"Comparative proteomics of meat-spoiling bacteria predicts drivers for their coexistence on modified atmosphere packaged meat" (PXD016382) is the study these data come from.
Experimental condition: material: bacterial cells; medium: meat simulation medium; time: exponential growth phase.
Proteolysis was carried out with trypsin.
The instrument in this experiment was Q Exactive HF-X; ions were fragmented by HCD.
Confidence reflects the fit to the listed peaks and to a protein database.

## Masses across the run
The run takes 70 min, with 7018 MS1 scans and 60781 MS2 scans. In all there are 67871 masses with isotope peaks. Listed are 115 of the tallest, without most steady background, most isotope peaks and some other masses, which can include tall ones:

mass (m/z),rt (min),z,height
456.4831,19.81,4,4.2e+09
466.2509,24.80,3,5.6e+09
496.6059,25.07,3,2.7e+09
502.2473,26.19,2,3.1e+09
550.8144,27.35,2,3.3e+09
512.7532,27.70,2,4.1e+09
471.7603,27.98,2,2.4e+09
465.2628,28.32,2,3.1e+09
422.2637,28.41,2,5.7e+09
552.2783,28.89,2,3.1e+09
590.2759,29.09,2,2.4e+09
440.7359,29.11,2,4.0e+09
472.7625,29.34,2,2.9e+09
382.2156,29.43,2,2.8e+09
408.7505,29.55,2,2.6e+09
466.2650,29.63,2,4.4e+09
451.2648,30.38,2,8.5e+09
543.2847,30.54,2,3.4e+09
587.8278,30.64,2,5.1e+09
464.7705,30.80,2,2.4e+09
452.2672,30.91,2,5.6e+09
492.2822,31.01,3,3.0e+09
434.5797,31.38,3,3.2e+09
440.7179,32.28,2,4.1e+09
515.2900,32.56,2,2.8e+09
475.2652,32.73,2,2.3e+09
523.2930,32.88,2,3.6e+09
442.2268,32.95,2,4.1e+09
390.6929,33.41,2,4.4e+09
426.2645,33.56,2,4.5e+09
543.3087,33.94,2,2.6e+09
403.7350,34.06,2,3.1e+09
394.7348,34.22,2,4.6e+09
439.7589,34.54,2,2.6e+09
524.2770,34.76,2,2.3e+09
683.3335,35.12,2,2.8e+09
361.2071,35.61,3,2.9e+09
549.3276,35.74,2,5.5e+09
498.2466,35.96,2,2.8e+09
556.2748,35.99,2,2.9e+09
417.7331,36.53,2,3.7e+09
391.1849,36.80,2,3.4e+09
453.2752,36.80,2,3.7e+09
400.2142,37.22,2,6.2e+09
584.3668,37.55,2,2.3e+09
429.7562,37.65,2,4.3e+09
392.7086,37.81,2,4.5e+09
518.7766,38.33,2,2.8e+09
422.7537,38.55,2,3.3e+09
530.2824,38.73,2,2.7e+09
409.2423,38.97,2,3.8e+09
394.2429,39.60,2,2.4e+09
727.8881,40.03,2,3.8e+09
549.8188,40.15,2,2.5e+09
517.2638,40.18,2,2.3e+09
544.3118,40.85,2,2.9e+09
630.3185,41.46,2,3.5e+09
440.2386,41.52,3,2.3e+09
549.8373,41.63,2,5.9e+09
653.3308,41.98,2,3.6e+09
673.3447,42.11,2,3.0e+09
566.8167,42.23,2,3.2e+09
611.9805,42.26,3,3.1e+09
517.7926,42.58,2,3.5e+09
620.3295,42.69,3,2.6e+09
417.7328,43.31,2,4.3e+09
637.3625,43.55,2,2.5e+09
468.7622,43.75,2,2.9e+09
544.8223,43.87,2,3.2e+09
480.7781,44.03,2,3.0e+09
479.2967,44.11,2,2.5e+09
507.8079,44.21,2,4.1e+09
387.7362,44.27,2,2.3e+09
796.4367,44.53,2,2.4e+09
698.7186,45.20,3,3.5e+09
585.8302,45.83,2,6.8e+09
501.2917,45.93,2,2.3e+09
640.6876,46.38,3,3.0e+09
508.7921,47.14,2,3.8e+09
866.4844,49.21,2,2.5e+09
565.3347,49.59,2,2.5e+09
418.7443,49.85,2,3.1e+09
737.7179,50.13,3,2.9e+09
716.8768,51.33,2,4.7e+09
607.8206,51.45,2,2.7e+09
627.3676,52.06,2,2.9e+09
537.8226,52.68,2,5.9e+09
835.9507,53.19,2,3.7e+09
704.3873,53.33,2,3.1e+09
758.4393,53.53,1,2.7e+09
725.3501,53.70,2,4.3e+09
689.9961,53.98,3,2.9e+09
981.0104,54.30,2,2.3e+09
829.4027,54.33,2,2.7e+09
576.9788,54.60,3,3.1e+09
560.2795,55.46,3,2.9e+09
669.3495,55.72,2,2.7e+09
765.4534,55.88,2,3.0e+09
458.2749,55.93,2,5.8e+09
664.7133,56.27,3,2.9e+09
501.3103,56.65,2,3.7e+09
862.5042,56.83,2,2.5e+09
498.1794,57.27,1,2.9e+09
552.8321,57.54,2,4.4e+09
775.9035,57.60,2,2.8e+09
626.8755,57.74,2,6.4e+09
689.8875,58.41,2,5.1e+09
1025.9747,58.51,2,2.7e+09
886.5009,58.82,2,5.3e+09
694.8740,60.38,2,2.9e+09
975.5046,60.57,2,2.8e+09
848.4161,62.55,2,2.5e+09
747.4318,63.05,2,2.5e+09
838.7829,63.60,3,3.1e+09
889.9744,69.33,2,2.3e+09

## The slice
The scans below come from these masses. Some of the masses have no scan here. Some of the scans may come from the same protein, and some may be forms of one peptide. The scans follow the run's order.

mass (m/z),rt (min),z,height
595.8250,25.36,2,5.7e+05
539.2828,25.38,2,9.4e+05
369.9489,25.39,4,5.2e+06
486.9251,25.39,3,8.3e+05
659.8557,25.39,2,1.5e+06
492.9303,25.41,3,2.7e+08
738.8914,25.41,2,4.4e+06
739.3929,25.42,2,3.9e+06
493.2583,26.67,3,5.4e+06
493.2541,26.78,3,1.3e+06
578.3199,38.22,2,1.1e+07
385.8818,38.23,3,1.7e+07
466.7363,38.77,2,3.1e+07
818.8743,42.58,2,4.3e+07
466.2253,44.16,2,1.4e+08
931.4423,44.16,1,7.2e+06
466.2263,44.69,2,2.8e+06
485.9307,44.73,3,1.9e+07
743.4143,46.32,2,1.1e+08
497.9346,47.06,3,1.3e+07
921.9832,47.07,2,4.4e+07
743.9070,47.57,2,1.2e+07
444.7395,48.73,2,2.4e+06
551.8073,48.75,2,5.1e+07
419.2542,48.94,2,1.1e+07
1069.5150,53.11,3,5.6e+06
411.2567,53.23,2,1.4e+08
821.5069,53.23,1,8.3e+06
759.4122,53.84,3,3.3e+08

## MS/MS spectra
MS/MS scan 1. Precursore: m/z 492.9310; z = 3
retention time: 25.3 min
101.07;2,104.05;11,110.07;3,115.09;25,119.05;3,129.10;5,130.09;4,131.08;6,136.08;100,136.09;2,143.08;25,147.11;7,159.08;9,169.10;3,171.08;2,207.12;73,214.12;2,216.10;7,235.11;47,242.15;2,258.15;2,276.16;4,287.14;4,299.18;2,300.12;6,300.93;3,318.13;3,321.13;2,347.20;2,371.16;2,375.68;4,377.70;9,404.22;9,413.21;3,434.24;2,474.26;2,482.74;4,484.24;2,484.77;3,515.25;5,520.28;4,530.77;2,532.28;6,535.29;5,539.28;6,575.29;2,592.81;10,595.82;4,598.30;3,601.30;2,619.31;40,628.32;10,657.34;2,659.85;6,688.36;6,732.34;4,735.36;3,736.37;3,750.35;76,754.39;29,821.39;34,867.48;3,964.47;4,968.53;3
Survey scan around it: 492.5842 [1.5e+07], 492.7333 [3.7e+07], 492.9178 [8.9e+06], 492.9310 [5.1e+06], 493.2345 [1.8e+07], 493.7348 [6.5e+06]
Fragment matches:
m/z 147.11: y(1) +K
m/z 598.30: y(5)
m/z 735.36: y(6) +H
m/z 964.47: y(8) +TQ
m/z 482.74: y(8)^2
m/z 539.28: y(9)^2 +L
m/z 595.82: y(10)^2 +I
m/z 659.85: y(12)^2 +GA
m/z 688.36: y(13)^2 +G
m/z 159.08: b(2) +TG
m/z 216.10: b(3) +G
m/z 287.14: b(4) +A
m/z 129.10: y(1)-18
m/z 130.09: y(1)-17
m/z 530.77: y(9)-17^2
m/z 131.08: a(2)
m/z 101.07: Q immonium
m/z 110.07: H immonium
Sequence: TGGAILTQHAENHK
Probability correct: 90%
Protein: Phosphoglucosamine mutase (glmM, A0AB35FY49)

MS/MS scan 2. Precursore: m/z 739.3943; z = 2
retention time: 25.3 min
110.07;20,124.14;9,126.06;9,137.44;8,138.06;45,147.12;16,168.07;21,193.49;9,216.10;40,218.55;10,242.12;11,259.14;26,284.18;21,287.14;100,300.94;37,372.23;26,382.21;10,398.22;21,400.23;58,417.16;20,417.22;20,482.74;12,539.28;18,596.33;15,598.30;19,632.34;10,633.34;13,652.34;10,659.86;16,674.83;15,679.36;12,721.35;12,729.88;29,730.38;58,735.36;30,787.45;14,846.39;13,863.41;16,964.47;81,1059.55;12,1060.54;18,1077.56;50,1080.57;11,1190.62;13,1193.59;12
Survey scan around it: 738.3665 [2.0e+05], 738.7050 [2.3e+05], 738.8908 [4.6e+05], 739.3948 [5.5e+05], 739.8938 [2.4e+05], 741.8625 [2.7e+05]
Fragment matches:
m/z 147.12: y(1) +K
m/z 284.18: y(2) +H
m/z 398.22: y(3) +N
m/z 598.30: y(5) +AE
m/z 735.36: y(6) +H
m/z 863.41: y(7) +Q
m/z 964.47: y(8) +T
m/z 482.74: y(8)^2
m/z 1077.56: y(9) +L
m/z 539.28: y(9)^2
m/z 659.86: y(12)^2 +GAI
m/z 216.10: b(3) +TGG
m/z 287.14: b(4) +A
m/z 400.23: b(5) +I
m/z 1193.59: b(12)
m/z 846.39: y(7)-17
m/z 1059.55: y(9)-18
m/z 1060.54: y(9)-17
m/z 679.36: y(13)-18^2
m/z 382.21: b(5)-18
m/z 259.14: a(4)
m/z 372.23: a(5)
m/z 729.88: precursor-18^2
m/z 730.38: precursor-17^2
m/z 110.07: H immonium
Sequence: TGGAILTQHAENHK isolated at M+1
Probability correct: 99%
Protein: Phosphoglucosamine mutase (glmM, A0AB35FY49)

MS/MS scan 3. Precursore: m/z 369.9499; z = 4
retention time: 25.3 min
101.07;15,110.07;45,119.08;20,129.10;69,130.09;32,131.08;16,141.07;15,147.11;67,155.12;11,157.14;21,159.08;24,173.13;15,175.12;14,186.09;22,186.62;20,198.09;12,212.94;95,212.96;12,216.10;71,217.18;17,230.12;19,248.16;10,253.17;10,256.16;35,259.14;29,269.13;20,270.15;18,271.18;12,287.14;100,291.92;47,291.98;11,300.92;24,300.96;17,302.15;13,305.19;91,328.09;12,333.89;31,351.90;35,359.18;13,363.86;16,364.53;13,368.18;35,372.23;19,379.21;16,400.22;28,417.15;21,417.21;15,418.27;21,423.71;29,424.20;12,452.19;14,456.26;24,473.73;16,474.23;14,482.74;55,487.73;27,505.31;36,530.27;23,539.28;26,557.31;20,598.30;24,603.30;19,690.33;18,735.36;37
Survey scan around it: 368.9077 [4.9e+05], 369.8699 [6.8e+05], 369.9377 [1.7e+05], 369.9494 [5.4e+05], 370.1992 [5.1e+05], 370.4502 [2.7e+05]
The same neutral mass as scan 1, at another charge and at about the same time. The peaks in common include scan 1's b(2), b(3), b(4), y(1), y(5), y(6), y(8)^2 and y(9)^2.
Fragment matches:
m/z 147.11: y(1) +K
m/z 598.30: y(5)
m/z 735.36: y(6) +H
m/z 368.18: y(6)^2
m/z 482.74: y(8)^2 +TQ
m/z 539.28: y(9)^2 +L
m/z 159.08: b(2) +TG
m/z 216.10: b(3) +G
m/z 287.14: b(4) +A
m/z 400.22: b(5) +I
m/z 129.10: y(1)-18
m/z 130.09: y(1)-17
m/z 359.18: y(6)-18^2
m/z 423.71: y(7)-17^2
m/z 473.73: y(8)-18^2
m/z 474.23: y(8)-17^2
m/z 530.27: y(9)-18^2
m/z 141.07: b(2)-18
m/z 198.09: b(3)-18
m/z 269.13: b(4)-18
m/z 131.08: a(2)
m/z 259.14: a(4)
m/z 372.23: a(5)
m/z 186.09: GGA internal
m/z 452.19: HAEN internal
m/z 101.07: Q immonium
m/z 110.07: H immonium
Sequence: TGGAILTQHAENHK
Probability correct: 99%
Protein: Phosphoglucosamine mutase (glmM, A0AB35FY49)

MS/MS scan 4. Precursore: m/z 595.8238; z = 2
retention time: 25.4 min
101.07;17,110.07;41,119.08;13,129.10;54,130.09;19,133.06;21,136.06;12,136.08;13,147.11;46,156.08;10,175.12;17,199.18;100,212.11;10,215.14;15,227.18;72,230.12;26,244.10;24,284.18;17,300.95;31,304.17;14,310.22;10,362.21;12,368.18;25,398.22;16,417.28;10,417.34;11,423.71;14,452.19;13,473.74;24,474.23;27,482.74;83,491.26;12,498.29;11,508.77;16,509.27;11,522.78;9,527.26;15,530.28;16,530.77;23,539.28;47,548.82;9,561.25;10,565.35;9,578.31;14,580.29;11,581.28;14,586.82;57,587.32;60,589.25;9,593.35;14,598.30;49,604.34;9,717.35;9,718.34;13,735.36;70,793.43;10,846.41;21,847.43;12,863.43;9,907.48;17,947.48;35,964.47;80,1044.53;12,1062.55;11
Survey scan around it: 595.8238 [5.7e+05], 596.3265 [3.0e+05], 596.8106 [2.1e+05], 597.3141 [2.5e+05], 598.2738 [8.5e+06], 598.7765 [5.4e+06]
Against scan 3, the neutral mass is about 286.14 Da lighter. The two peak together, so the shorter may have broken off the longer in the ion source. Recurring here: scan 3's y(1), y(5), y(6), y(6)^2, y(8)^2 and y(9)^2.
Fragment matches:
m/z 147.11: y(1) +K
m/z 284.18: y(2) +H
m/z 398.22: y(3) +N
m/z 527.26: y(4) +E
m/z 598.30: y(5) +A
m/z 735.36: y(6) +H
m/z 368.18: y(6)^2
m/z 863.43: y(7) +Q
m/z 964.47: y(8) +T
m/z 482.74: y(8)^2
m/z 539.28: y(9)^2 +L
m/z 227.18: b(2) +IL
m/z 593.35: b(5) +TQH
m/z 793.43: b(7) +AE
m/z 907.48: b(8) +N
m/z 1044.53: b(9) +H
m/z 522.78: b(9)^2
m/z 129.10: y(1)-18
m/z 130.09: y(1)-17
m/z 580.29: y(5)-18
m/z 717.35: y(6)-18
m/z 718.34: y(6)-17
m/z 473.74: y(8)-18^2
m/z 474.23: y(8)-17^2
m/z 530.28: y(9)-18^2
m/z 530.77: y(9)-17^2
m/z 310.22: b(3)-18
m/z 199.18: a(2)
m/z 565.35: a(5)
m/z 586.82: precursor-18^2
m/z 587.32: precursor-17^2
m/z 212.11: TQ-18 internal
m/z 215.14: LT internal
m/z 230.12: TQ internal
m/z 244.10: EN internal
m/z 452.19: HAEN internal
m/z 101.07: Q immonium
m/z 110.07: H immonium
Sequence: ILTQHAENHK
Probability correct: 99%
Protein: Phosphoglucosamine mutase (glmM, A0AB35FY49)

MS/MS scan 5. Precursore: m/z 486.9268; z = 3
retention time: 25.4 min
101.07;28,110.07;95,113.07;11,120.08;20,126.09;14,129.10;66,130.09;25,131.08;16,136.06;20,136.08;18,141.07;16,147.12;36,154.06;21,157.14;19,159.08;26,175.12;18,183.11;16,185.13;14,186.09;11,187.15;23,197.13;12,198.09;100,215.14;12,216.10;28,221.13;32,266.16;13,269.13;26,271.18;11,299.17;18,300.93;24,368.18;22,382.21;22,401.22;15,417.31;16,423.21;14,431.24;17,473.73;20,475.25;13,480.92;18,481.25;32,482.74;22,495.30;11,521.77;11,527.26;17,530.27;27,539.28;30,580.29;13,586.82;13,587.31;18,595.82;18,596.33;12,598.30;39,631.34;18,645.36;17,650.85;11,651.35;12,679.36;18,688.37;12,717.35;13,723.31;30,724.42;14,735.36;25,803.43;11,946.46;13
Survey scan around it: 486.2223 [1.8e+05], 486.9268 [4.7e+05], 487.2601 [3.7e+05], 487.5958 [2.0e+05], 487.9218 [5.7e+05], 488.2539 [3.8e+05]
Relative to scan 3, the neutral mass is about 18.01 Da lighter. Recurring here: scan 3's b(2), b(3), y(1), y(5), y(6) and y(6)^2. Shifted by that mass, divided by the ion's charge: that scan's y(8)^2 to 473.73, y(9)^2 to 530.27.
Fragment matches:
m/z 147.12: y(1) +K
m/z 527.26: y(4) +ENH
m/z 598.30: y(5) +A
m/z 735.36: y(6) +H
m/z 368.18: y(6)^2
m/z 946.46: y(8) +T(-18.01)Q
m/z 473.73: y(8)^2
m/z 530.27: y(9)^2 +L
m/z 586.82: y(10)^2 +I
m/z 650.85: y(12)^2 +GA
m/z 679.36: y(13)^2 +G
m/z 159.08: b(2) +TG
m/z 216.10: b(3) +G
m/z 431.24: b(9)^2
m/z 129.10: y(1)-18
m/z 130.09: y(1)-17
m/z 266.16: y(2)-18
m/z 580.29: y(5)-18
m/z 717.35: y(6)-18
m/z 423.21: y(7)-18^2
m/z 141.07: b(2)-18
m/z 198.09: b(3)-18
m/z 269.13: b(4)-18
m/z 382.21: b(5)-18
m/z 495.30: b(6)-18
m/z 131.08: a(2)
m/z 480.92: precursor-18^3
m/z 481.25: precursor-17^3
m/z 157.14: AI-28 internal
m/z 185.13: AI internal
m/z 186.09: GGA internal
m/z 197.13: LT(-18.01) internal
m/z 299.17: GGAI internal
m/z 101.07: Q immonium
m/z 110.07: H immonium
m/z 651.35: y(12)^2+i
Sequence: TGGAILT(-18.01)QHAENHK
Probability correct: 75%
Could also be: T(-18.01)GGAILTQHAENHK (confidence 5%); anything else (confidence 20%)
Same sequence; the site is what is uncertain.
Protein: Phosphoglucosamine mutase (glmM, A0AB35FY49)

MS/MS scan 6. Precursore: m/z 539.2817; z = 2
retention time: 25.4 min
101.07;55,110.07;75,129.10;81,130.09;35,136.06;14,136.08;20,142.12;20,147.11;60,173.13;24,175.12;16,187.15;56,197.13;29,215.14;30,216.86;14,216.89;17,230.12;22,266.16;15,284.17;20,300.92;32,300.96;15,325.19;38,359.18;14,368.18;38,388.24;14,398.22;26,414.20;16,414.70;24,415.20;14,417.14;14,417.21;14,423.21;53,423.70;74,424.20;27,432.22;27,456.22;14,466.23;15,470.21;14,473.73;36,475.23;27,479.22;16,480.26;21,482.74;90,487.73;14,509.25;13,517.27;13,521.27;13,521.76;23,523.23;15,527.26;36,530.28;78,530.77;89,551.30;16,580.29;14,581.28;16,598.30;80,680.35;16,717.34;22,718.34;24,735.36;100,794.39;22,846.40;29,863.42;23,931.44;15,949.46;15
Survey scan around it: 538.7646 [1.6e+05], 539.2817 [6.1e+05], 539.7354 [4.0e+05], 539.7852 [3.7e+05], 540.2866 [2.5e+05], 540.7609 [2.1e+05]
Against scan 4, the neutral mass is about 113.08 Da lighter. The two peak together, so the shorter may have broken off the longer in the ion source. Recurring here: scan 4's y(2), y(3), y(4), y(5), y(6), y(6)^2, y(7) and y(8)^2. Moved by the same mass, divided by the ion's charge: scan 4's b(5) to 480.26 (b(4) here), b(7) to 680.35 (b(6) here), b(8) to 794.39 (b(7) here), b(9) to 931.44 (b(8) here), b(9)^2 to 466.23 (b(8)^2 here).
Fragment matches:
m/z 147.11: y(1) +K
m/z 284.17: y(2) +H
m/z 398.22: y(3) +N
m/z 527.26: y(4) +E
m/z 598.30: y(5) +A
m/z 735.36: y(6) +H
m/z 368.18: y(6)^2
m/z 863.42: y(7) +Q
m/z 432.22: y(7)^2
m/z 482.74: y(8)^2 +T
m/z 215.14: b(2) +LT
m/z 480.26: b(4) +QH
m/z 551.30: b(5) +A
m/z 680.35: b(6) +E
m/z 794.39: b(7) +N
m/z 931.44: b(8) +H
m/z 466.23: b(8)^2
m/z 129.10: y(1)-18
m/z 130.09: y(1)-17
m/z 266.16: y(2)-18
m/z 509.25: y(4)-18
m/z 580.29: y(5)-18
m/z 581.28: y(5)-17
m/z 717.34: y(6)-18
m/z 718.34: y(6)-17
m/z 359.18: y(6)-18^2
m/z 846.40: y(7)-17
m/z 423.21: y(7)-18^2
m/z 423.70: y(7)-17^2
m/z 473.73: y(8)-18^2
m/z 197.13: b(2)-18
m/z 325.19: b(3)-18
m/z 187.15: a(2)
m/z 530.28: precursor-18^2
m/z 530.77: precursor-17^2
m/z 230.12: TQ internal
m/z 101.07: Q immonium
m/z 110.07: H immonium
Sequence: LTQHAENHK
Probability correct: 99%
Protein: Phosphoglucosamine mutase (glmM, A0AB35FY49)

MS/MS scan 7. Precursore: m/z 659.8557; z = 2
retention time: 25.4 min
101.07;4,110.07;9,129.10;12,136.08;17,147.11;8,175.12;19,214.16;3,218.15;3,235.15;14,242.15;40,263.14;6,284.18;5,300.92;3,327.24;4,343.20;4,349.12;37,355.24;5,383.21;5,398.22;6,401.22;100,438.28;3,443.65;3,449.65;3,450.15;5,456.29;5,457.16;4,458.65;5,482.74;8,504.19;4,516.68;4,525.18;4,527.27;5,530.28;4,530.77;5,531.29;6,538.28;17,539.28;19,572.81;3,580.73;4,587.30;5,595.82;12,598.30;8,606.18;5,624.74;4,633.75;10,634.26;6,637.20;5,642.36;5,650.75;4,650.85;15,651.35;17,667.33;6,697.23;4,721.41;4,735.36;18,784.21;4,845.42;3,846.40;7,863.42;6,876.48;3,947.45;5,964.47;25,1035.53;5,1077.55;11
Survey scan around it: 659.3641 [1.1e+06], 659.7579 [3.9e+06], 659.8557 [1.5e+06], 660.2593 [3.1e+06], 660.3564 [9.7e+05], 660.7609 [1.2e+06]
Relative to scan 4, the neutral mass is about 128.06 Da heavier. Shared peaks include that scan's y(3), y(4), y(5), y(6), y(7), y(8), y(8)^2 and y(9)^2. Shifted by that mass: scan 4's b(2) to 355.24 (b(4) here), b(5) to 721.41 (b(7) here), b(8) to 1035.53 (b(10) here).
Fragment matches:
m/z 147.11: y(1) +K
m/z 284.18: y(2) +H
m/z 398.22: y(3) +N
m/z 527.27: y(4) +E
m/z 598.30: y(5) +A
m/z 735.36: y(6) +H
m/z 863.42: y(7) +Q
m/z 964.47: y(8) +T
m/z 482.74: y(8)^2
m/z 1077.55: y(9) +L
m/z 539.28: y(9)^2
m/z 242.15: b(3) +GAI
m/z 355.24: b(4) +L
m/z 456.29: b(5) +T
m/z 721.41: b(7) +QH
m/z 1035.53: b(10) +AEN
m/z 129.10: y(1)-18
m/z 845.42: y(7)-18
m/z 846.40: y(7)-17
m/z 947.45: y(8)-17
m/z 530.28: y(9)-18^2
m/z 530.77: y(9)-17^2
m/z 438.28: b(5)-18
m/z 101.07: a(2)
m/z 214.16: a(3)
m/z 327.24: a(4)
m/z 650.85: precursor-18^2
m/z 343.20: LTQ internal
m/z 110.07: H immonium
m/z 651.35: precursor-18^2+i
Sequence: GAILTQHAENHK
Probability correct: 99%
Protein: Phosphoglucosamine mutase (glmM, A0AB35FY49)

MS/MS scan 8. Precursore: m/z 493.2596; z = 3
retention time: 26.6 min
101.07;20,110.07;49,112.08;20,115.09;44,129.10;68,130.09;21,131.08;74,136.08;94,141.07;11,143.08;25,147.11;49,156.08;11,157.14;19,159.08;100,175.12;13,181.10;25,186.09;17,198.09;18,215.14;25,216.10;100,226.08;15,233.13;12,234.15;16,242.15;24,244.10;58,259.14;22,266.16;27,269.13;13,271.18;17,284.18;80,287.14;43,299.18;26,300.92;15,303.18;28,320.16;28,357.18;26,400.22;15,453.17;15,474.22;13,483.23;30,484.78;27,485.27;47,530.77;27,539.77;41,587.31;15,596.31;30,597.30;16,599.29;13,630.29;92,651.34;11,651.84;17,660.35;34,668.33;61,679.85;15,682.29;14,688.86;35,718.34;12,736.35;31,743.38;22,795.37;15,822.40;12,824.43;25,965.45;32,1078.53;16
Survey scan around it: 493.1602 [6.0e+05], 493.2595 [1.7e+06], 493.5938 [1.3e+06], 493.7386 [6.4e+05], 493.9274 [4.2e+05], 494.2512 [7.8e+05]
Fragment matches:
m/z 147.11: y(1) +K
m/z 284.18: y(2) +H
m/z 599.29: y(5) +AES(+27.99)
m/z 736.35: y(6) +H
m/z 965.45: y(8) +TQ
m/z 483.23: y(8)^2
m/z 1078.53: y(9) +L
m/z 539.77: y(9)^2
m/z 596.31: y(10)^2 +I
m/z 660.35: y(12)^2 +GA
m/z 688.86: y(13)^2 +G
m/z 159.08: b(2) +TG
m/z 216.10: b(3) +G
m/z 287.14: b(4) +A
m/z 400.22: b(5) +I
m/z 129.10: y(1)-18
m/z 130.09: y(1)-17
m/z 266.16: y(2)-18
m/z 718.34: y(6)-18
m/z 474.22: y(8)-18^2
m/z 530.77: y(9)-18^2
m/z 587.31: y(10)-18^2
m/z 651.34: y(12)-18^2
m/z 651.84: y(12)-17^2
m/z 679.85: y(13)-18^2
m/z 141.07: b(2)-18
m/z 198.09: b(3)-18
m/z 269.13: b(4)-18
m/z 131.08: a(2)
m/z 259.14: a(4)
m/z 186.09: GGA internal
m/z 215.14: LT internal
m/z 242.15: GAI internal
m/z 299.18: GGAI internal
m/z 453.17: HAES(+27.99) internal
m/z 101.07: Q immonium
m/z 110.07: H immonium
Sequence: TGGAILTQHAES(+27.99)HK
Probability correct: 85%
Could also be: anything else (confidence 15%)
Protein: a variant or close relative of Phosphoglucosamine mutase (glmM, A0AB35FY49)

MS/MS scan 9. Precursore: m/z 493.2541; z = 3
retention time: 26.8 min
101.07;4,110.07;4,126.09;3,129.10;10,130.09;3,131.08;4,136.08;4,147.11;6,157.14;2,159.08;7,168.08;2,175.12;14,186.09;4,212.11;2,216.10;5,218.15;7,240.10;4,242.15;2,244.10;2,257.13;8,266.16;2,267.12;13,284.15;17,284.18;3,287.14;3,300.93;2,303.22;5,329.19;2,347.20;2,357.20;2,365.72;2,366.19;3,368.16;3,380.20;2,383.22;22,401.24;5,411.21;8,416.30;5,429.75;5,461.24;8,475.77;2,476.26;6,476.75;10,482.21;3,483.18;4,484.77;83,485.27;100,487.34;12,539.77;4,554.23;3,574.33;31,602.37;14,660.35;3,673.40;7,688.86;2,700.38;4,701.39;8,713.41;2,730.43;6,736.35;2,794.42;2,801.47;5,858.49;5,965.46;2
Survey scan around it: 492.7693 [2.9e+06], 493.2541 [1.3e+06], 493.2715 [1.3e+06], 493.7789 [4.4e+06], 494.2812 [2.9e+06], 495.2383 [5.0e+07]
Compared with scan 1, this peptide measures about 0.97 Da heavier. The peaks in common include that scan's b(2), b(3), b(4) and y(1). Shifted by that mass, divided by the ion's charge: scan 1's y(8) to 965.46, y(9)^2 to 539.77, y(12)^2 to 660.35, y(13)^2 to 688.86.
Fragment matches:
m/z 147.11: y(1) +K
m/z 284.18: y(2) +H
m/z 736.35: y(6)
m/z 965.46: y(8) +TQ
m/z 539.77: y(9)^2 +L
m/z 660.35: y(12)^2 +GAI
m/z 688.86: y(13)^2 +G
m/z 159.08: b(2) +TG
m/z 216.10: b(3) +G
m/z 287.14: b(4) +A
m/z 475.77: b(10)^2
m/z 129.10: y(1)-18
m/z 130.09: y(1)-17
m/z 266.16: y(2)-18
m/z 131.08: a(2)
m/z 101.07: Q immonium
m/z 110.07: H immonium
Sequence: TGGAILTQHAEN(+0.98)HK
Probability correct: 80%
Could also be: anything else (confidence 20%)
Protein: Phosphoglucosamine mutase (glmM, A0AB35FY49), if the peptide is right

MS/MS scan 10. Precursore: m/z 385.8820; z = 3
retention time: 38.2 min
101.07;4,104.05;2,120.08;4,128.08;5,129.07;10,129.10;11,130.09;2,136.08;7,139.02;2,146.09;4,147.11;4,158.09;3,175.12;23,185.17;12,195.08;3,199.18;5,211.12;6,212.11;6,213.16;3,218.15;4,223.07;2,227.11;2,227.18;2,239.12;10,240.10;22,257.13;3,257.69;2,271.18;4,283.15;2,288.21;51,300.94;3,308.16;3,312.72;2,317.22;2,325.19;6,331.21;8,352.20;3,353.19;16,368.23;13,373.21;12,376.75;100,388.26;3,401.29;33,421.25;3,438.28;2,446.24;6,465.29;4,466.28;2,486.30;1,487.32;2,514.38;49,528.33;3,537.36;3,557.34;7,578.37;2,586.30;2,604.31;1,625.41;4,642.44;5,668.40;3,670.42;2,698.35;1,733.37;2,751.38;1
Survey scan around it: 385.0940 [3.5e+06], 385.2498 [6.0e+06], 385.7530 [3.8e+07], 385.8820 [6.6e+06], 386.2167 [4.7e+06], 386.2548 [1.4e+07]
Fragment matches:
m/z 175.12: y(1) +R
m/z 331.21: y(3) +GV
m/z 446.24: y(4) +D
m/z 604.31: y(6) +GT
m/z 751.38: y(7) +F
m/z 158.09: y(1)-17
m/z 586.30: y(6)-18
m/z 733.37: y(7)-18
m/z 120.08: F immonium
m/z 136.08: Y immonium
Sequence: LKYFGTDGVR
Probability correct: 90%
Protein: Phosphoglucosamine mutase (glmM, A0AB35FY49)
Likely interfering peptide: VLRPAMVAVAK (3+, m/z 385.58): y(1) 147.11, b(2) 213.16, y(2) 218.15, y(3) 317.22, y(4) 388.26, b(5) 537.36, b(6) 668.40

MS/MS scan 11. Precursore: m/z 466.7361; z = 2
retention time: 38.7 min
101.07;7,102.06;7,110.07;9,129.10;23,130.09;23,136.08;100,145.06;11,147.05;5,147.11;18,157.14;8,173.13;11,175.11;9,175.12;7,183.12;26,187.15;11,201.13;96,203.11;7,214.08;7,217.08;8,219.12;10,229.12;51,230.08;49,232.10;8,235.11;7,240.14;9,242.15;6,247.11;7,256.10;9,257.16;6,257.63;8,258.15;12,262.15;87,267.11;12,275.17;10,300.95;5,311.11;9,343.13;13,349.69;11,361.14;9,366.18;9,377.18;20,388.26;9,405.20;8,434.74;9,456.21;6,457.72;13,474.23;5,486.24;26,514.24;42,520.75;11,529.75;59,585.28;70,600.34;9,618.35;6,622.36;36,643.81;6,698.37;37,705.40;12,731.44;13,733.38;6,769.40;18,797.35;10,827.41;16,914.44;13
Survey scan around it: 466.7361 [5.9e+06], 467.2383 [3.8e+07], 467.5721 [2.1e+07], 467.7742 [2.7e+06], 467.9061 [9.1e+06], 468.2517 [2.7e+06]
Fragment matches:
m/z 147.11: y(1) +K
m/z 275.17: y(2) +Q
m/z 388.26: y(3) +L
m/z 622.36: y(5) +SF
m/z 769.40: y(6) +M(+15.99)
m/z 311.11: b(2) +YM(+15.99)
m/z 129.10: y(1)-18
m/z 130.09: y(1)-17
m/z 257.16: y(2)-18
m/z 258.15: y(2)-17
m/z 705.40: y(6)-64
m/z 247.11: b(2)-64
m/z 101.07: Q immonium
m/z 136.08: Y immonium
Sequence: YM(+15.99)SFLQK
Probability correct: 99%
Protein: Phosphoglucosamine mutase (glmM, A0AB35FY49)
Likely interfering peptide: LDISGSELAHDSR (3+, m/z 467.24): y(1) 175.12, b(2) 229.12, y(2) 262.15, y(3) 377.18, y(4) 514.24, y(5) 585.28, y(6) 698.37, y(7) 827.41, y(8) 914.44

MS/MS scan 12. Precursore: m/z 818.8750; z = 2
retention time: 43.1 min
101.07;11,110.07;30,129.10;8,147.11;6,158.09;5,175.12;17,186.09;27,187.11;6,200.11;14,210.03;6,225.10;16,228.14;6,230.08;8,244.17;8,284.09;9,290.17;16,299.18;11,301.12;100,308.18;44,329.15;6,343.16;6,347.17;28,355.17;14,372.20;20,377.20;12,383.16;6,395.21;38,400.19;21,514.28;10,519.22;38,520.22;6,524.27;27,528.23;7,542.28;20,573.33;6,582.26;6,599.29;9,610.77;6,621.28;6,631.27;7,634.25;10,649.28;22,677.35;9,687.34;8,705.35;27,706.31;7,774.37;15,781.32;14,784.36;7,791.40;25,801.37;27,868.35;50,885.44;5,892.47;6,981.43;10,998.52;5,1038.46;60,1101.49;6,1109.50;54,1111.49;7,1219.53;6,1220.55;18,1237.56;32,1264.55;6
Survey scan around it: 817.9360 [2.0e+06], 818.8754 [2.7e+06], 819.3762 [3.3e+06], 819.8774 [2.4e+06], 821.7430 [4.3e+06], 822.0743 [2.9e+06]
Fragment matches:
m/z 175.12: y(1) +R
m/z 347.17: y(3) +GD
m/z 519.22: y(5) +GD
m/z 634.25: y(6) +D
m/z 781.32: y(7) +F
m/z 868.35: y(8) +S
m/z 981.43: y(9) +L
m/z 1038.46: y(10) +G
m/z 1109.50: y(11) +A
m/z 1237.56: y(12) +Q
m/z 186.09: b(2) +AN
m/z 301.12: b(3) +D
m/z 400.19: b(4) +V
m/z 599.29: b(6) +QA
m/z 610.77: y(12)-17^2
m/z 284.09: b(3)-17
m/z 383.16: b(4)-17
m/z 582.26: b(6)-17
m/z 1101.49: b(11)-17
m/z 158.09: a(2)
m/z 200.11: QA internal
m/z 228.14: VQ internal
m/z 230.08: ND internal
m/z 299.18: VQA internal
m/z 329.15: NDV internal
m/z 343.16: DVQ internal
m/z 101.07: Q immonium
Sequence: ANDVQAGLSFDGDGDR
Probability correct: 99%
Protein: Phosphoglucosamine mutase (glmM, A0AB35FY49)

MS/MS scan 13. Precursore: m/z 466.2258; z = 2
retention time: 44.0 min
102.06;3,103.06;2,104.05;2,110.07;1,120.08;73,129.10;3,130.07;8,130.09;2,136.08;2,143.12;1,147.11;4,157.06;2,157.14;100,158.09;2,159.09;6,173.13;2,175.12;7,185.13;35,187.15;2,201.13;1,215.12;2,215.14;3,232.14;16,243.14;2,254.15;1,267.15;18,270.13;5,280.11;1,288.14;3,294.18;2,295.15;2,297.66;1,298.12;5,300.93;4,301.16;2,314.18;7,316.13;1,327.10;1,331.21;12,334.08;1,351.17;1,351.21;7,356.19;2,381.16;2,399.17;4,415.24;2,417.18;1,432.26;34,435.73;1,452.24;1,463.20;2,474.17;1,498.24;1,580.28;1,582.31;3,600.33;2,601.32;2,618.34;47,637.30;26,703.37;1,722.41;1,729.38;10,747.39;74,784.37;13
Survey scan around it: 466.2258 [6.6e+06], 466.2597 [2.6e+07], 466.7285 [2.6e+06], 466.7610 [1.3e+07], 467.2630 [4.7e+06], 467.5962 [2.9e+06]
Fragment matches:
m/z 147.11: y(1) +K
m/z 294.18: y(2) +F
m/z 351.21: y(3) +G
m/z 580.28: y(5) +ND
m/z 637.30: y(6) +G
m/z 784.37: y(7) +F
m/z 295.15: b(2) +FF
m/z 129.10: y(1)-18
m/z 130.09: y(1)-17
m/z 267.15: a(2)
m/z 120.08: F immonium
Sequence: FFGNDGFK
Probability correct: 99%
Protein: Phosphoglucosamine mutase (glmM, A0AB35FY49)

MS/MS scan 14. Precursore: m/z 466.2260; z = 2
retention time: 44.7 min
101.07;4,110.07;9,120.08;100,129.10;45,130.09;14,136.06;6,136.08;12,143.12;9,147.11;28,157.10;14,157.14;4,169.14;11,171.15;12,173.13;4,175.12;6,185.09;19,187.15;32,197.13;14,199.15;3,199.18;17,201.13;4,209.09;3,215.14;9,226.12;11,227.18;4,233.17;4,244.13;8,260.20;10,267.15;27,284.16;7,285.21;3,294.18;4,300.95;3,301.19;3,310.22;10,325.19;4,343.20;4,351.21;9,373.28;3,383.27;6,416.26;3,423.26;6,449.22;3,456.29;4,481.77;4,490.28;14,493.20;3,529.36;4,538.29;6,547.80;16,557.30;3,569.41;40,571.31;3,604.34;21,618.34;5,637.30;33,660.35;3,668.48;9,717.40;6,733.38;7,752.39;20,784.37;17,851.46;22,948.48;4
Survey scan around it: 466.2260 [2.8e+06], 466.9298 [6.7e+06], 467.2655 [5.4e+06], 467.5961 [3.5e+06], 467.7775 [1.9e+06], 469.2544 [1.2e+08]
The same precursor as scan 13. Recurring here: that scan's y(1), y(2), y(3), y(6) and y(7).
Fragment matches:
m/z 147.11: y(1) +K
m/z 294.18: y(2) +F
m/z 351.21: y(3) +G
m/z 637.30: y(6) +GND
m/z 784.37: y(7) +F
m/z 129.10: y(1)-18
m/z 130.09: y(1)-17
m/z 267.15: a(2)
m/z 120.08: F immonium
Sequence: FFGNDGFK
Probability correct: 99%
Protein: Phosphoglucosamine mutase (glmM, A0AB35FY49)

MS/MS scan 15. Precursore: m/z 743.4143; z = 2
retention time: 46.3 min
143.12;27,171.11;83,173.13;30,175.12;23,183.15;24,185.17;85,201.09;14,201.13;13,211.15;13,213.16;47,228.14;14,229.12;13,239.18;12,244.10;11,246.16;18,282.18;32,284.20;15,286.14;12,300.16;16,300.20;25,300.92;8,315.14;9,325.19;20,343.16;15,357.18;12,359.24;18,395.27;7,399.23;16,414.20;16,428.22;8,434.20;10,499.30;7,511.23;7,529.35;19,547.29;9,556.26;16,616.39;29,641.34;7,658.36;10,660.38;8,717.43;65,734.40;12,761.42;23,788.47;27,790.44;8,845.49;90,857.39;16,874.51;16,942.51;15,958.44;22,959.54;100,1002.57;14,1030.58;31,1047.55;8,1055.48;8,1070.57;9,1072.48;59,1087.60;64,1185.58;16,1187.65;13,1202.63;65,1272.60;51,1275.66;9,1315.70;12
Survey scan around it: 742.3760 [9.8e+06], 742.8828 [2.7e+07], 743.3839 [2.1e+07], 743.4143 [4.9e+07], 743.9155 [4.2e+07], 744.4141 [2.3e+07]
Fragment matches:
m/z 175.12: y(1) +R
m/z 246.16: y(2) +A
m/z 359.24: y(3) +L
m/z 529.35: y(5) +GL
m/z 616.39: y(6) +S
m/z 717.43: y(7) +T
m/z 788.47: y(8) +A
m/z 845.49: y(9) +G
m/z 959.54: y(10) +N
m/z 1030.58: y(11) +A
m/z 1087.60: y(12) +G
m/z 1202.63: y(13) +D
m/z 1315.70: y(14) +L
m/z 658.36: y(14)^2
m/z 171.11: b(2) +VA
m/z 284.20: b(3) +L
m/z 399.23: b(4) +D
m/z 942.51: y(10)-17
m/z 1070.57: y(12)-17
m/z 143.12: a(2)
m/z 734.40: precursor-18^2
m/z 201.13: LD-28 internal
m/z 229.12: LD internal
m/z 244.10: DGA internal
m/z 286.14: LDG internal
Sequence: VALDGANGATSGLLAR
Probability correct: 99%
Protein: Phosphoglucosamine mutase (glmM, A0AB35FY49)
Likely interfering peptide: EAVGQQITLIDSGR (2+, m/z 743.91): b(2) 201.09, b(3) 300.16, b(4) 357.18, y(4) 434.20, y(5) 547.29, y(7) 761.42, y(8) 874.51, y(9) 1002.57, y(11) 1187.65

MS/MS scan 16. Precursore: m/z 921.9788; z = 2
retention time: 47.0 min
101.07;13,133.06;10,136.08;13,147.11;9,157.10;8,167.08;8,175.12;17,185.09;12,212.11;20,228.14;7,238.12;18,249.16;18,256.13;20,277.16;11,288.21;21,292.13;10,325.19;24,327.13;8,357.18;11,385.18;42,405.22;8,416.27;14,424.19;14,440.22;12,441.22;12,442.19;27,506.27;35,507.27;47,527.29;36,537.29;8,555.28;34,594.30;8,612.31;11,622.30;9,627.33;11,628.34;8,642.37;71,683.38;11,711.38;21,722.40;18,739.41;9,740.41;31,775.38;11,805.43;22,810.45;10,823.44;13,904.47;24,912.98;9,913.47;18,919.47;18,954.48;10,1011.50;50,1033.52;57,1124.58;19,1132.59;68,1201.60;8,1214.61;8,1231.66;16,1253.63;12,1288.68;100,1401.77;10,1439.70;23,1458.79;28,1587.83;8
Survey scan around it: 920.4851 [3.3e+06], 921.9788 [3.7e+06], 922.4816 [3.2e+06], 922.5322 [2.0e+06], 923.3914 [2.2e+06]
Fragment matches:
m/z 175.12: y(1) +R
m/z 288.21: y(2) +L
m/z 642.37: y(6)
m/z 805.43: y(7) +Y
m/z 919.47: y(8) +N
m/z 1033.52: y(9) +N
m/z 1132.59: y(10) +V
m/z 1231.66: y(11) +V
m/z 1288.68: y(12) +G
m/z 1401.77: y(13) +I
m/z 1458.79: y(14) +G
m/z 1587.83: y(15) +E
m/z 185.09: b(2) +PS
m/z 256.13: b(3) +A
m/z 385.18: b(4) +E
m/z 442.19: b(5) +G
m/z 555.28: b(6) +I
m/z 612.31: b(7) +G
m/z 711.38: b(8) +V
m/z 810.45: b(9) +V
m/z 1201.60: b(12) +NNY
m/z 167.08: b(2)-18
m/z 238.12: b(3)-18
m/z 424.19: b(5)-18
m/z 594.30: b(7)-18
m/z 157.10: a(2)
m/z 228.14: a(3)
m/z 357.18: a(4)
m/z 527.29: a(6)
m/z 683.38: a(8)
m/z 912.98: precursor-18^2
m/z 913.47: precursor-17^2
m/z 136.08: Y immonium
Sequence: PSAEGIGVVNNYPEGALR
Probability correct: 99%
Protein: Phosphoglucosamine mutase (glmM, A0AB35FY49)

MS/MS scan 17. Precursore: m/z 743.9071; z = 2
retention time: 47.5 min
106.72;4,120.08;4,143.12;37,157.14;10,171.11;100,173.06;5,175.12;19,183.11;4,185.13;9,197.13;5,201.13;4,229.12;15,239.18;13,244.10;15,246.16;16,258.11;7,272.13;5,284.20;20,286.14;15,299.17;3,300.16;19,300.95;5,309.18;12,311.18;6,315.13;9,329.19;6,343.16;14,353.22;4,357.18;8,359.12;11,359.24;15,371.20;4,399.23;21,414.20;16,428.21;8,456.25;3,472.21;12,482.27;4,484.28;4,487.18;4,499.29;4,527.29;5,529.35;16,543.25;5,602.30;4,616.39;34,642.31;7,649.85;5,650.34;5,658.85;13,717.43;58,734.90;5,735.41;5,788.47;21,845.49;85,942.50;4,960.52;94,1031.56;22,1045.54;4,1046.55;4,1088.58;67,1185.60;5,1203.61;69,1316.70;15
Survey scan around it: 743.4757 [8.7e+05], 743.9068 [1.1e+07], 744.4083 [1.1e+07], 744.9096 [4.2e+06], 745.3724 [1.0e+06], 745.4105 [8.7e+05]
Against scan 15, this peptide measures about 0.99 Da heavier. Recurring here: scan 15's y(1), y(2), y(3), y(5), y(6), y(7), y(8) and y(9). Moved by the same mass: scan 15's y(10) to 960.52, y(11) to 1031.56, y(12) to 1088.58, y(13) to 1203.61, y(14) to 1316.70.
Fragment matches:
m/z 175.12: y(1) +R
m/z 246.16: y(2) +A
m/z 359.24: y(3) +L
m/z 529.35: y(5) +GL
m/z 616.39: y(6) +S
m/z 717.43: y(7) +T
m/z 788.47: y(8) +A
m/z 845.49: y(9) +G
m/z 960.52: y(10) +N(+0.98)
m/z 1031.56: y(11) +A
m/z 1088.58: y(12) +G
m/z 1203.61: y(13) +D
m/z 1316.70: y(14) +L
m/z 658.85: y(14)^2
m/z 171.11: b(2) +VA
m/z 284.20: b(3) +L
m/z 399.23: b(4) +D
m/z 456.25: b(5) +G
m/z 527.29: b(6) +A
m/z 642.31: b(7) +N(+0.98)
m/z 1185.60: y(13)-18
m/z 649.85: y(14)-18^2
m/z 650.34: y(14)-17^2
m/z 143.12: a(2)
m/z 499.29: a(6)
m/z 734.90: precursor-18^2
m/z 157.14: AL-28 internal
m/z 173.06: DG internal
m/z 185.13: AL internal
m/z 201.13: LD-28 internal
m/z 229.12: LD internal
m/z 244.10: DGA internal
m/z 286.14: LDG internal
m/z 300.16: ALD internal
m/z 315.13: AN(+0.98)GA internal
m/z 357.18: ALDG internal
m/z 359.12: DGAN(+0.98) internal
Sequence: VALDGAN(+0.98)GATSGLLAR
Probability correct: 99%
Protein: Phosphoglucosamine mutase (glmM, A0AB35FY49)

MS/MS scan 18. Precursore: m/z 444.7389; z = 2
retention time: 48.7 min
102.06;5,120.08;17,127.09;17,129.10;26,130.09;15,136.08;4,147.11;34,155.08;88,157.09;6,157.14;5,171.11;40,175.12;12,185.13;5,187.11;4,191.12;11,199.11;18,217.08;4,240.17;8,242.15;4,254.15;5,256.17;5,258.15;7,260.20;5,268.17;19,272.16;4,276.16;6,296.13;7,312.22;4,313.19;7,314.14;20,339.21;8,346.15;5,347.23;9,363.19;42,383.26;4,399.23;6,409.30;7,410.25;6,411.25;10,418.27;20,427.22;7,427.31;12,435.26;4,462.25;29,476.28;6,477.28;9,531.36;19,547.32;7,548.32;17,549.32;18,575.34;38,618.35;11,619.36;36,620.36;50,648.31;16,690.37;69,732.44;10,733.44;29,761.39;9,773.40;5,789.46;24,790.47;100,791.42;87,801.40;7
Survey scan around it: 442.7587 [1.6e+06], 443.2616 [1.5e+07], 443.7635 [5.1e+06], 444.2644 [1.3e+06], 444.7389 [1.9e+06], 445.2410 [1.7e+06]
Fragment matches:
m/z 175.12: y(1) +R
m/z 363.19: y(3) +GM
m/z 462.25: y(4) +V
m/z 575.34: y(5) +L
m/z 690.37: y(6) +D
m/z 791.42: y(7) +T
m/z 199.11: b(2) +PT
m/z 314.14: b(3) +D
m/z 427.22: b(4) +L
m/z 773.40: y(7)-18
m/z 296.13: b(3)-18
m/z 171.11: a(2)
m/z 399.23: a(4)
Sequence: PTDLVGMR
Probability correct: 99%
Protein: Phosphoglucosamine mutase (glmM, A0AB35FY49)

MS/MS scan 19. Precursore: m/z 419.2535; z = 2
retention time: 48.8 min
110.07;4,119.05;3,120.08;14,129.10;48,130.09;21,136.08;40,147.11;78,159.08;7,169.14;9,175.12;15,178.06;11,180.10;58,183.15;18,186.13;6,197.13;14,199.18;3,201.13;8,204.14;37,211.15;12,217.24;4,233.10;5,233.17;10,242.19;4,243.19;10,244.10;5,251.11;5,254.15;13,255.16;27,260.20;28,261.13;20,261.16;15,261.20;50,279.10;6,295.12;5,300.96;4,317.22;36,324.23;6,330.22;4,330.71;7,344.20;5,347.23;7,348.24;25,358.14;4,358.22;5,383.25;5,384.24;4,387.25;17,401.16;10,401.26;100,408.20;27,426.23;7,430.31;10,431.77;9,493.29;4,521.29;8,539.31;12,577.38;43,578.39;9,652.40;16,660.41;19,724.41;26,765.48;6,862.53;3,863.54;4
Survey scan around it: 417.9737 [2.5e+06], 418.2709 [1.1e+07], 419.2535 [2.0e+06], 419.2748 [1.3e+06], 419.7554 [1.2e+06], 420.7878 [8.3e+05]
Fragment matches:
m/z 147.11: y(1) +K
m/z 204.14: y(2) +G
m/z 317.22: y(3) +I
m/z 430.31: y(4) +I
m/z 577.38: y(5) +F
m/z 724.41: y(6) +M(+15.99)
m/z 261.13: b(2) +IM(+15.99)
m/z 408.20: b(3) +F
m/z 521.29: b(4) +I
m/z 129.10: y(1)-18
m/z 130.09: y(1)-17
m/z 186.13: y(2)-18
m/z 660.41: y(6)-64
m/z 197.13: b(2)-64
m/z 344.20: b(3)-64
m/z 493.29: a(4)
m/z 387.25: precursor-64^2
m/z 120.08: F immonium
Sequence: IM(+15.99)FIIGK
Probability correct: 99%
Protein: Phosphoglucosamine mutase (glmM, A0AB35FY49)

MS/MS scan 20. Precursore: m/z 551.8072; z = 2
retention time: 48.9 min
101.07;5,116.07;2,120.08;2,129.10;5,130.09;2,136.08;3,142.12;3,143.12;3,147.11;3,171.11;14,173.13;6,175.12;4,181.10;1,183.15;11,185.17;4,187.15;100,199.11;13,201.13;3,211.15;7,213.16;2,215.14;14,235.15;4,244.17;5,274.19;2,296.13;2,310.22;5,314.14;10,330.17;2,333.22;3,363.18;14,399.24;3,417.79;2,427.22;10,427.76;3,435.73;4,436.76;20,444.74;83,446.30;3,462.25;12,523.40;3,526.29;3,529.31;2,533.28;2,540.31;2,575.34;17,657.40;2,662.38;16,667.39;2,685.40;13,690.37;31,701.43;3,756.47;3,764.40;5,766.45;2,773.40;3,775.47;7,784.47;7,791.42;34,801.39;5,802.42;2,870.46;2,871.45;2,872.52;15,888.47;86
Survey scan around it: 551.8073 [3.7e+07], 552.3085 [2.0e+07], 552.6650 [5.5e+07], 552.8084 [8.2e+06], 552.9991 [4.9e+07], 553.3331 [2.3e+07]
Compared with scan 18, the neutral mass is about 214.14 Da heavier. The two peak together, so the shorter may have broken off the longer in the ion source. The peaks in common include scan 18's y(1), y(3), y(4), y(5), y(6) and y(7).
Fragment matches:
m/z 175.12: y(1) +R
m/z 363.18: y(3) +GM
m/z 462.25: y(4) +V
m/z 575.34: y(5) +L
m/z 690.37: y(6) +D
m/z 791.42: y(7) +T
m/z 888.47: y(8) +P
m/z 444.74: y(8)^2
m/z 215.14: b(2) +TI
m/z 773.40: y(7)-18
m/z 870.46: y(8)-18
m/z 435.73: y(8)-18^2
m/z 187.15: a(2)
m/z 171.11: PT-28 internal
m/z 181.10: PT-18 internal
m/z 183.15: IP-28 internal
m/z 185.17: LV-28 internal
m/z 199.11: PT internal
m/z 211.15: IP internal
m/z 213.16: LV internal
m/z 296.13: PTD-18 internal
m/z 314.14: PTD internal
m/z 330.17: TDL internal
m/z 427.22: IPTD internal
m/z 526.29: PTDLV internal
Sequence: TIPTDLVGMR
Probability correct: 99%
Protein: Phosphoglucosamine mutase (glmM, A0AB35FY49)

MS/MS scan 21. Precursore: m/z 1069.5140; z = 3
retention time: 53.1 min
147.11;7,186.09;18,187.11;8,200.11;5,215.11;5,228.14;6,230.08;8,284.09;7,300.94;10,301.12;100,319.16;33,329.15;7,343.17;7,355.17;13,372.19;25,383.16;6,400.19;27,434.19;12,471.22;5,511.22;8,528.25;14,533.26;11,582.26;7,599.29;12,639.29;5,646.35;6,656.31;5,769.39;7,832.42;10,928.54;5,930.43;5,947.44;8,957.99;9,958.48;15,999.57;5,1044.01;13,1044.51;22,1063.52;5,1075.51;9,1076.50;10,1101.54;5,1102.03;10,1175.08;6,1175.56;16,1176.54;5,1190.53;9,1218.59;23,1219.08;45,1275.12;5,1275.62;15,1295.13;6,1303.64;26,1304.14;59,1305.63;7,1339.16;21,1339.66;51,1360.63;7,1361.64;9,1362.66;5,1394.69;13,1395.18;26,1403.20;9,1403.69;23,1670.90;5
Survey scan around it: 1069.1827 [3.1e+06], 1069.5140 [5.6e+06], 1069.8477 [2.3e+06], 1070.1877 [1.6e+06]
Fragment matches:
m/z 147.11: y(1) +K
m/z 319.16: y(3) +GD
m/z 434.19: y(4) +D
m/z 533.26: y(5) +V
m/z 646.35: y(6) +I
m/z 832.42: y(8) +GE
m/z 1075.51: y(10) +EN
m/z 1190.53: y(11) +D
m/z 1360.63: y(13) +AV
m/z 957.99: y(18)^2
m/z 1044.01: y(20)^2 +GD
m/z 1218.59: y(23)^2 +SFD
m/z 1275.12: y(24)^2 +L
m/z 1303.64: y(25)^2 +G
m/z 186.09: b(2) +AN
m/z 301.12: b(3) +D
m/z 400.19: b(4) +V
m/z 528.25: b(5) +Q
m/z 599.29: b(6) +A
m/z 656.31: b(7) +G
m/z 769.39: b(8) +L
m/z 958.48: b(19)^2
m/z 284.09: b(3)-17
m/z 383.16: b(4)-17
m/z 511.22: b(5)-17
m/z 582.26: b(6)-17
m/z 372.19: a(4)
m/z 230.08: GDG internal
m/z 329.15: NDV internal
m/z 343.17: DVQ internal
m/z 1044.51: y(20)^2+i
m/z 1076.50: y(10)+i
m/z 1219.08: y(23)^2+i
m/z 1275.62: y(24)^2+i
m/z 1304.14: y(25)^2+i
m/z 1361.64: y(13)+i
Sequence: ANDVQAGLSFDGDGDRLIAVDENGEIVDGDK isolated at M+2
Probability correct: 95%
Protein: Phosphoglucosamine mutase (glmM, A0AB35FY49)

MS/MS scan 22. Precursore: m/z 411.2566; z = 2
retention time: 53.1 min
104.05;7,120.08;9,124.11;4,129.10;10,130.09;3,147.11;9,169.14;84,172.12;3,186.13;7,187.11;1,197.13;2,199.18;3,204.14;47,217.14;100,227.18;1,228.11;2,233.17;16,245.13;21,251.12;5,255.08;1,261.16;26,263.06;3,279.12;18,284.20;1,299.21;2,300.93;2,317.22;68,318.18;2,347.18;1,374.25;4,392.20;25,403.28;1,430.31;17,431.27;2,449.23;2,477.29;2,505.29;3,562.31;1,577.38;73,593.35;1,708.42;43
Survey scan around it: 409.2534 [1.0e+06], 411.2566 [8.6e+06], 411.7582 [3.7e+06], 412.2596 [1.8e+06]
Relative to scan 19, the neutral mass is about 15.99 Da lighter. Recurring here: scan 19's y(1), y(2), y(3), y(4) and y(5). Shifted by that mass: that scan's b(2) to 245.13, b(3) to 392.20, b(4) to 505.29, y(6) to 708.42.
Fragment matches:
m/z 147.11: y(1) +K
m/z 204.14: y(2) +G
m/z 317.22: y(3) +I
m/z 430.31: y(4) +I
m/z 577.38: y(5) +F
m/z 708.42: y(6) +M
m/z 245.13: b(2) +IM
m/z 392.20: b(3) +F
m/z 505.29: b(4) +I
m/z 129.10: y(1)-18
m/z 130.09: y(1)-17
m/z 186.13: y(2)-18
m/z 187.11: y(2)-17
m/z 299.21: y(3)-18
m/z 217.14: a(2)
m/z 477.29: a(4)
m/z 199.18: II-28 internal
m/z 227.18: II internal
m/z 233.17: FI-28 internal
m/z 251.12: MF-28 internal
m/z 261.16: FI internal
m/z 279.12: MF internal
m/z 284.20: IIG internal
m/z 374.25: FII internal
m/z 431.27: FIIG internal
m/z 104.05: M immonium
m/z 120.08: F immonium
Sequence: IMFIIGK
Probability correct: 99%
Protein: Phosphoglucosamine mutase (glmM, A0AB35FY49)

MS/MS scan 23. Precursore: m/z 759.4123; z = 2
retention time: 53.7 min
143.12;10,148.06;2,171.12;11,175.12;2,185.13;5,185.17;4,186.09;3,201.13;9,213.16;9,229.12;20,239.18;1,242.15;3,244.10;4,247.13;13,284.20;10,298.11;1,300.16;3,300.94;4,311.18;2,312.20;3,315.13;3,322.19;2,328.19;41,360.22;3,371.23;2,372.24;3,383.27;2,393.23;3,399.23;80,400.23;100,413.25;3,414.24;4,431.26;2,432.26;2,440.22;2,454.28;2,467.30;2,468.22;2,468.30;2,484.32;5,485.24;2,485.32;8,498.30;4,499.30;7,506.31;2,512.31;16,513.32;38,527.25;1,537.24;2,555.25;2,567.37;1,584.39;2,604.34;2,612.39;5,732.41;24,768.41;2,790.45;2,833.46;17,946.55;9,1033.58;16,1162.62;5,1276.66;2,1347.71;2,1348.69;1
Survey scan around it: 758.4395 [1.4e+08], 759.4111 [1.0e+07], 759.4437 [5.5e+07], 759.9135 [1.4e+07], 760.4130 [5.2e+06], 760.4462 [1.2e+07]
Fragment matches:
m/z 175.12: y(1) +R
m/z 322.19: y(2) +F
m/z 393.23: y(3) +A
m/z 506.31: y(4) +L
m/z 732.41: y(6) +PE
m/z 833.46: y(7) +T
m/z 946.55: y(8) +L
m/z 1033.58: y(9) +S
m/z 1162.62: y(10) +E
m/z 1276.66: y(11) +N
m/z 1347.71: y(12) +A
m/z 171.12: b(2) +GI
m/z 242.15: b(3) +A
m/z 485.24: b(5) +NE
m/z 468.22: b(5)-17
m/z 555.25: b(6)-17
m/z 143.12: a(2)
m/z 312.20: LTP internal
m/z 315.13: ANE internal
m/z 399.23: SLTP internal
Sequence: GIANESLTPELAFR
Probability correct: 99%
Protein: Phosphoglucosamine mutase (glmM, A0AB35FY49)

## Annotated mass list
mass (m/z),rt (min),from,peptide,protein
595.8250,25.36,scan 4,ILTQHAENHK,glmM
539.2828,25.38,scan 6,LTQHAENHK,glmM
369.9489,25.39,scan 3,TGGAILTQHAENHK,glmM
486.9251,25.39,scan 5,TGGAILT(-18.01)QHAENHK (site uncertain),glmM
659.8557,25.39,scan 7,GAILTQHAENHK,glmM
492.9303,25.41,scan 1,TGGAILTQHAENHK,glmM
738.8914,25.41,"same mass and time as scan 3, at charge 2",TGGAILTQHAENHK,glmM
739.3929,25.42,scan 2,TGGAILTQHAENHK isolated at M+1,glmM
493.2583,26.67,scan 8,TGGAILTQHAES(+27.99)HK,a variant or close relative of glmM
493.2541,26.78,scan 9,TGGAILTQHAEN(+0.98)HK (uncertain),"glmM, if the peptide is right"
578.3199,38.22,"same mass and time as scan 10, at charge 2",LKYFGTDGVR,glmM
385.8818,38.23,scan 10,LKYFGTDGVR,glmM
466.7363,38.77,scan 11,YM(+15.99)SFLQK,glmM
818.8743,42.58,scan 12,ANDVQAGLSFDGDGDR,glmM
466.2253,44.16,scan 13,FFGNDGFK,glmM
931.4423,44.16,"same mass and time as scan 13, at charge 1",FFGNDGFK,glmM
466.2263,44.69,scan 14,FFGNDGFK,glmM
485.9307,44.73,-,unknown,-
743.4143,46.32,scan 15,VALDGANGATSGLLAR,glmM
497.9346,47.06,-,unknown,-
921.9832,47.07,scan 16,PSAEGIGVVNNYPEGALR,glmM
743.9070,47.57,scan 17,VALDGAN(+0.98)GATSGLLAR,glmM
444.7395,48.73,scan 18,PTDLVGMR,glmM
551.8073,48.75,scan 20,TIPTDLVGMR,glmM
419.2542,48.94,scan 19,IM(+15.99)FIIGK,glmM
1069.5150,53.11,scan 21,ANDVQAGLSFDGDGDRLIAVDENGEIVDGDK isolated at M+2,glmM
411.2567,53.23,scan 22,IMFIIGK,glmM
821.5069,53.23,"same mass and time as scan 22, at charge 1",IMFIIGK,glmM
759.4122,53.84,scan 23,GIANESLTPELAFR,glmM

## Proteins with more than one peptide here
- Scans 1, 2, 3, 4, 5, 6, 7, 8, 10, 11, 12, 13, 14, 15, 16, 17, 18, 19, 20, 21, 22 and 23: 16 peptides of Phosphoglucosamine mutase (glmM, A0AB35FY49) or of its close relatives. Scan 9 may belong here too.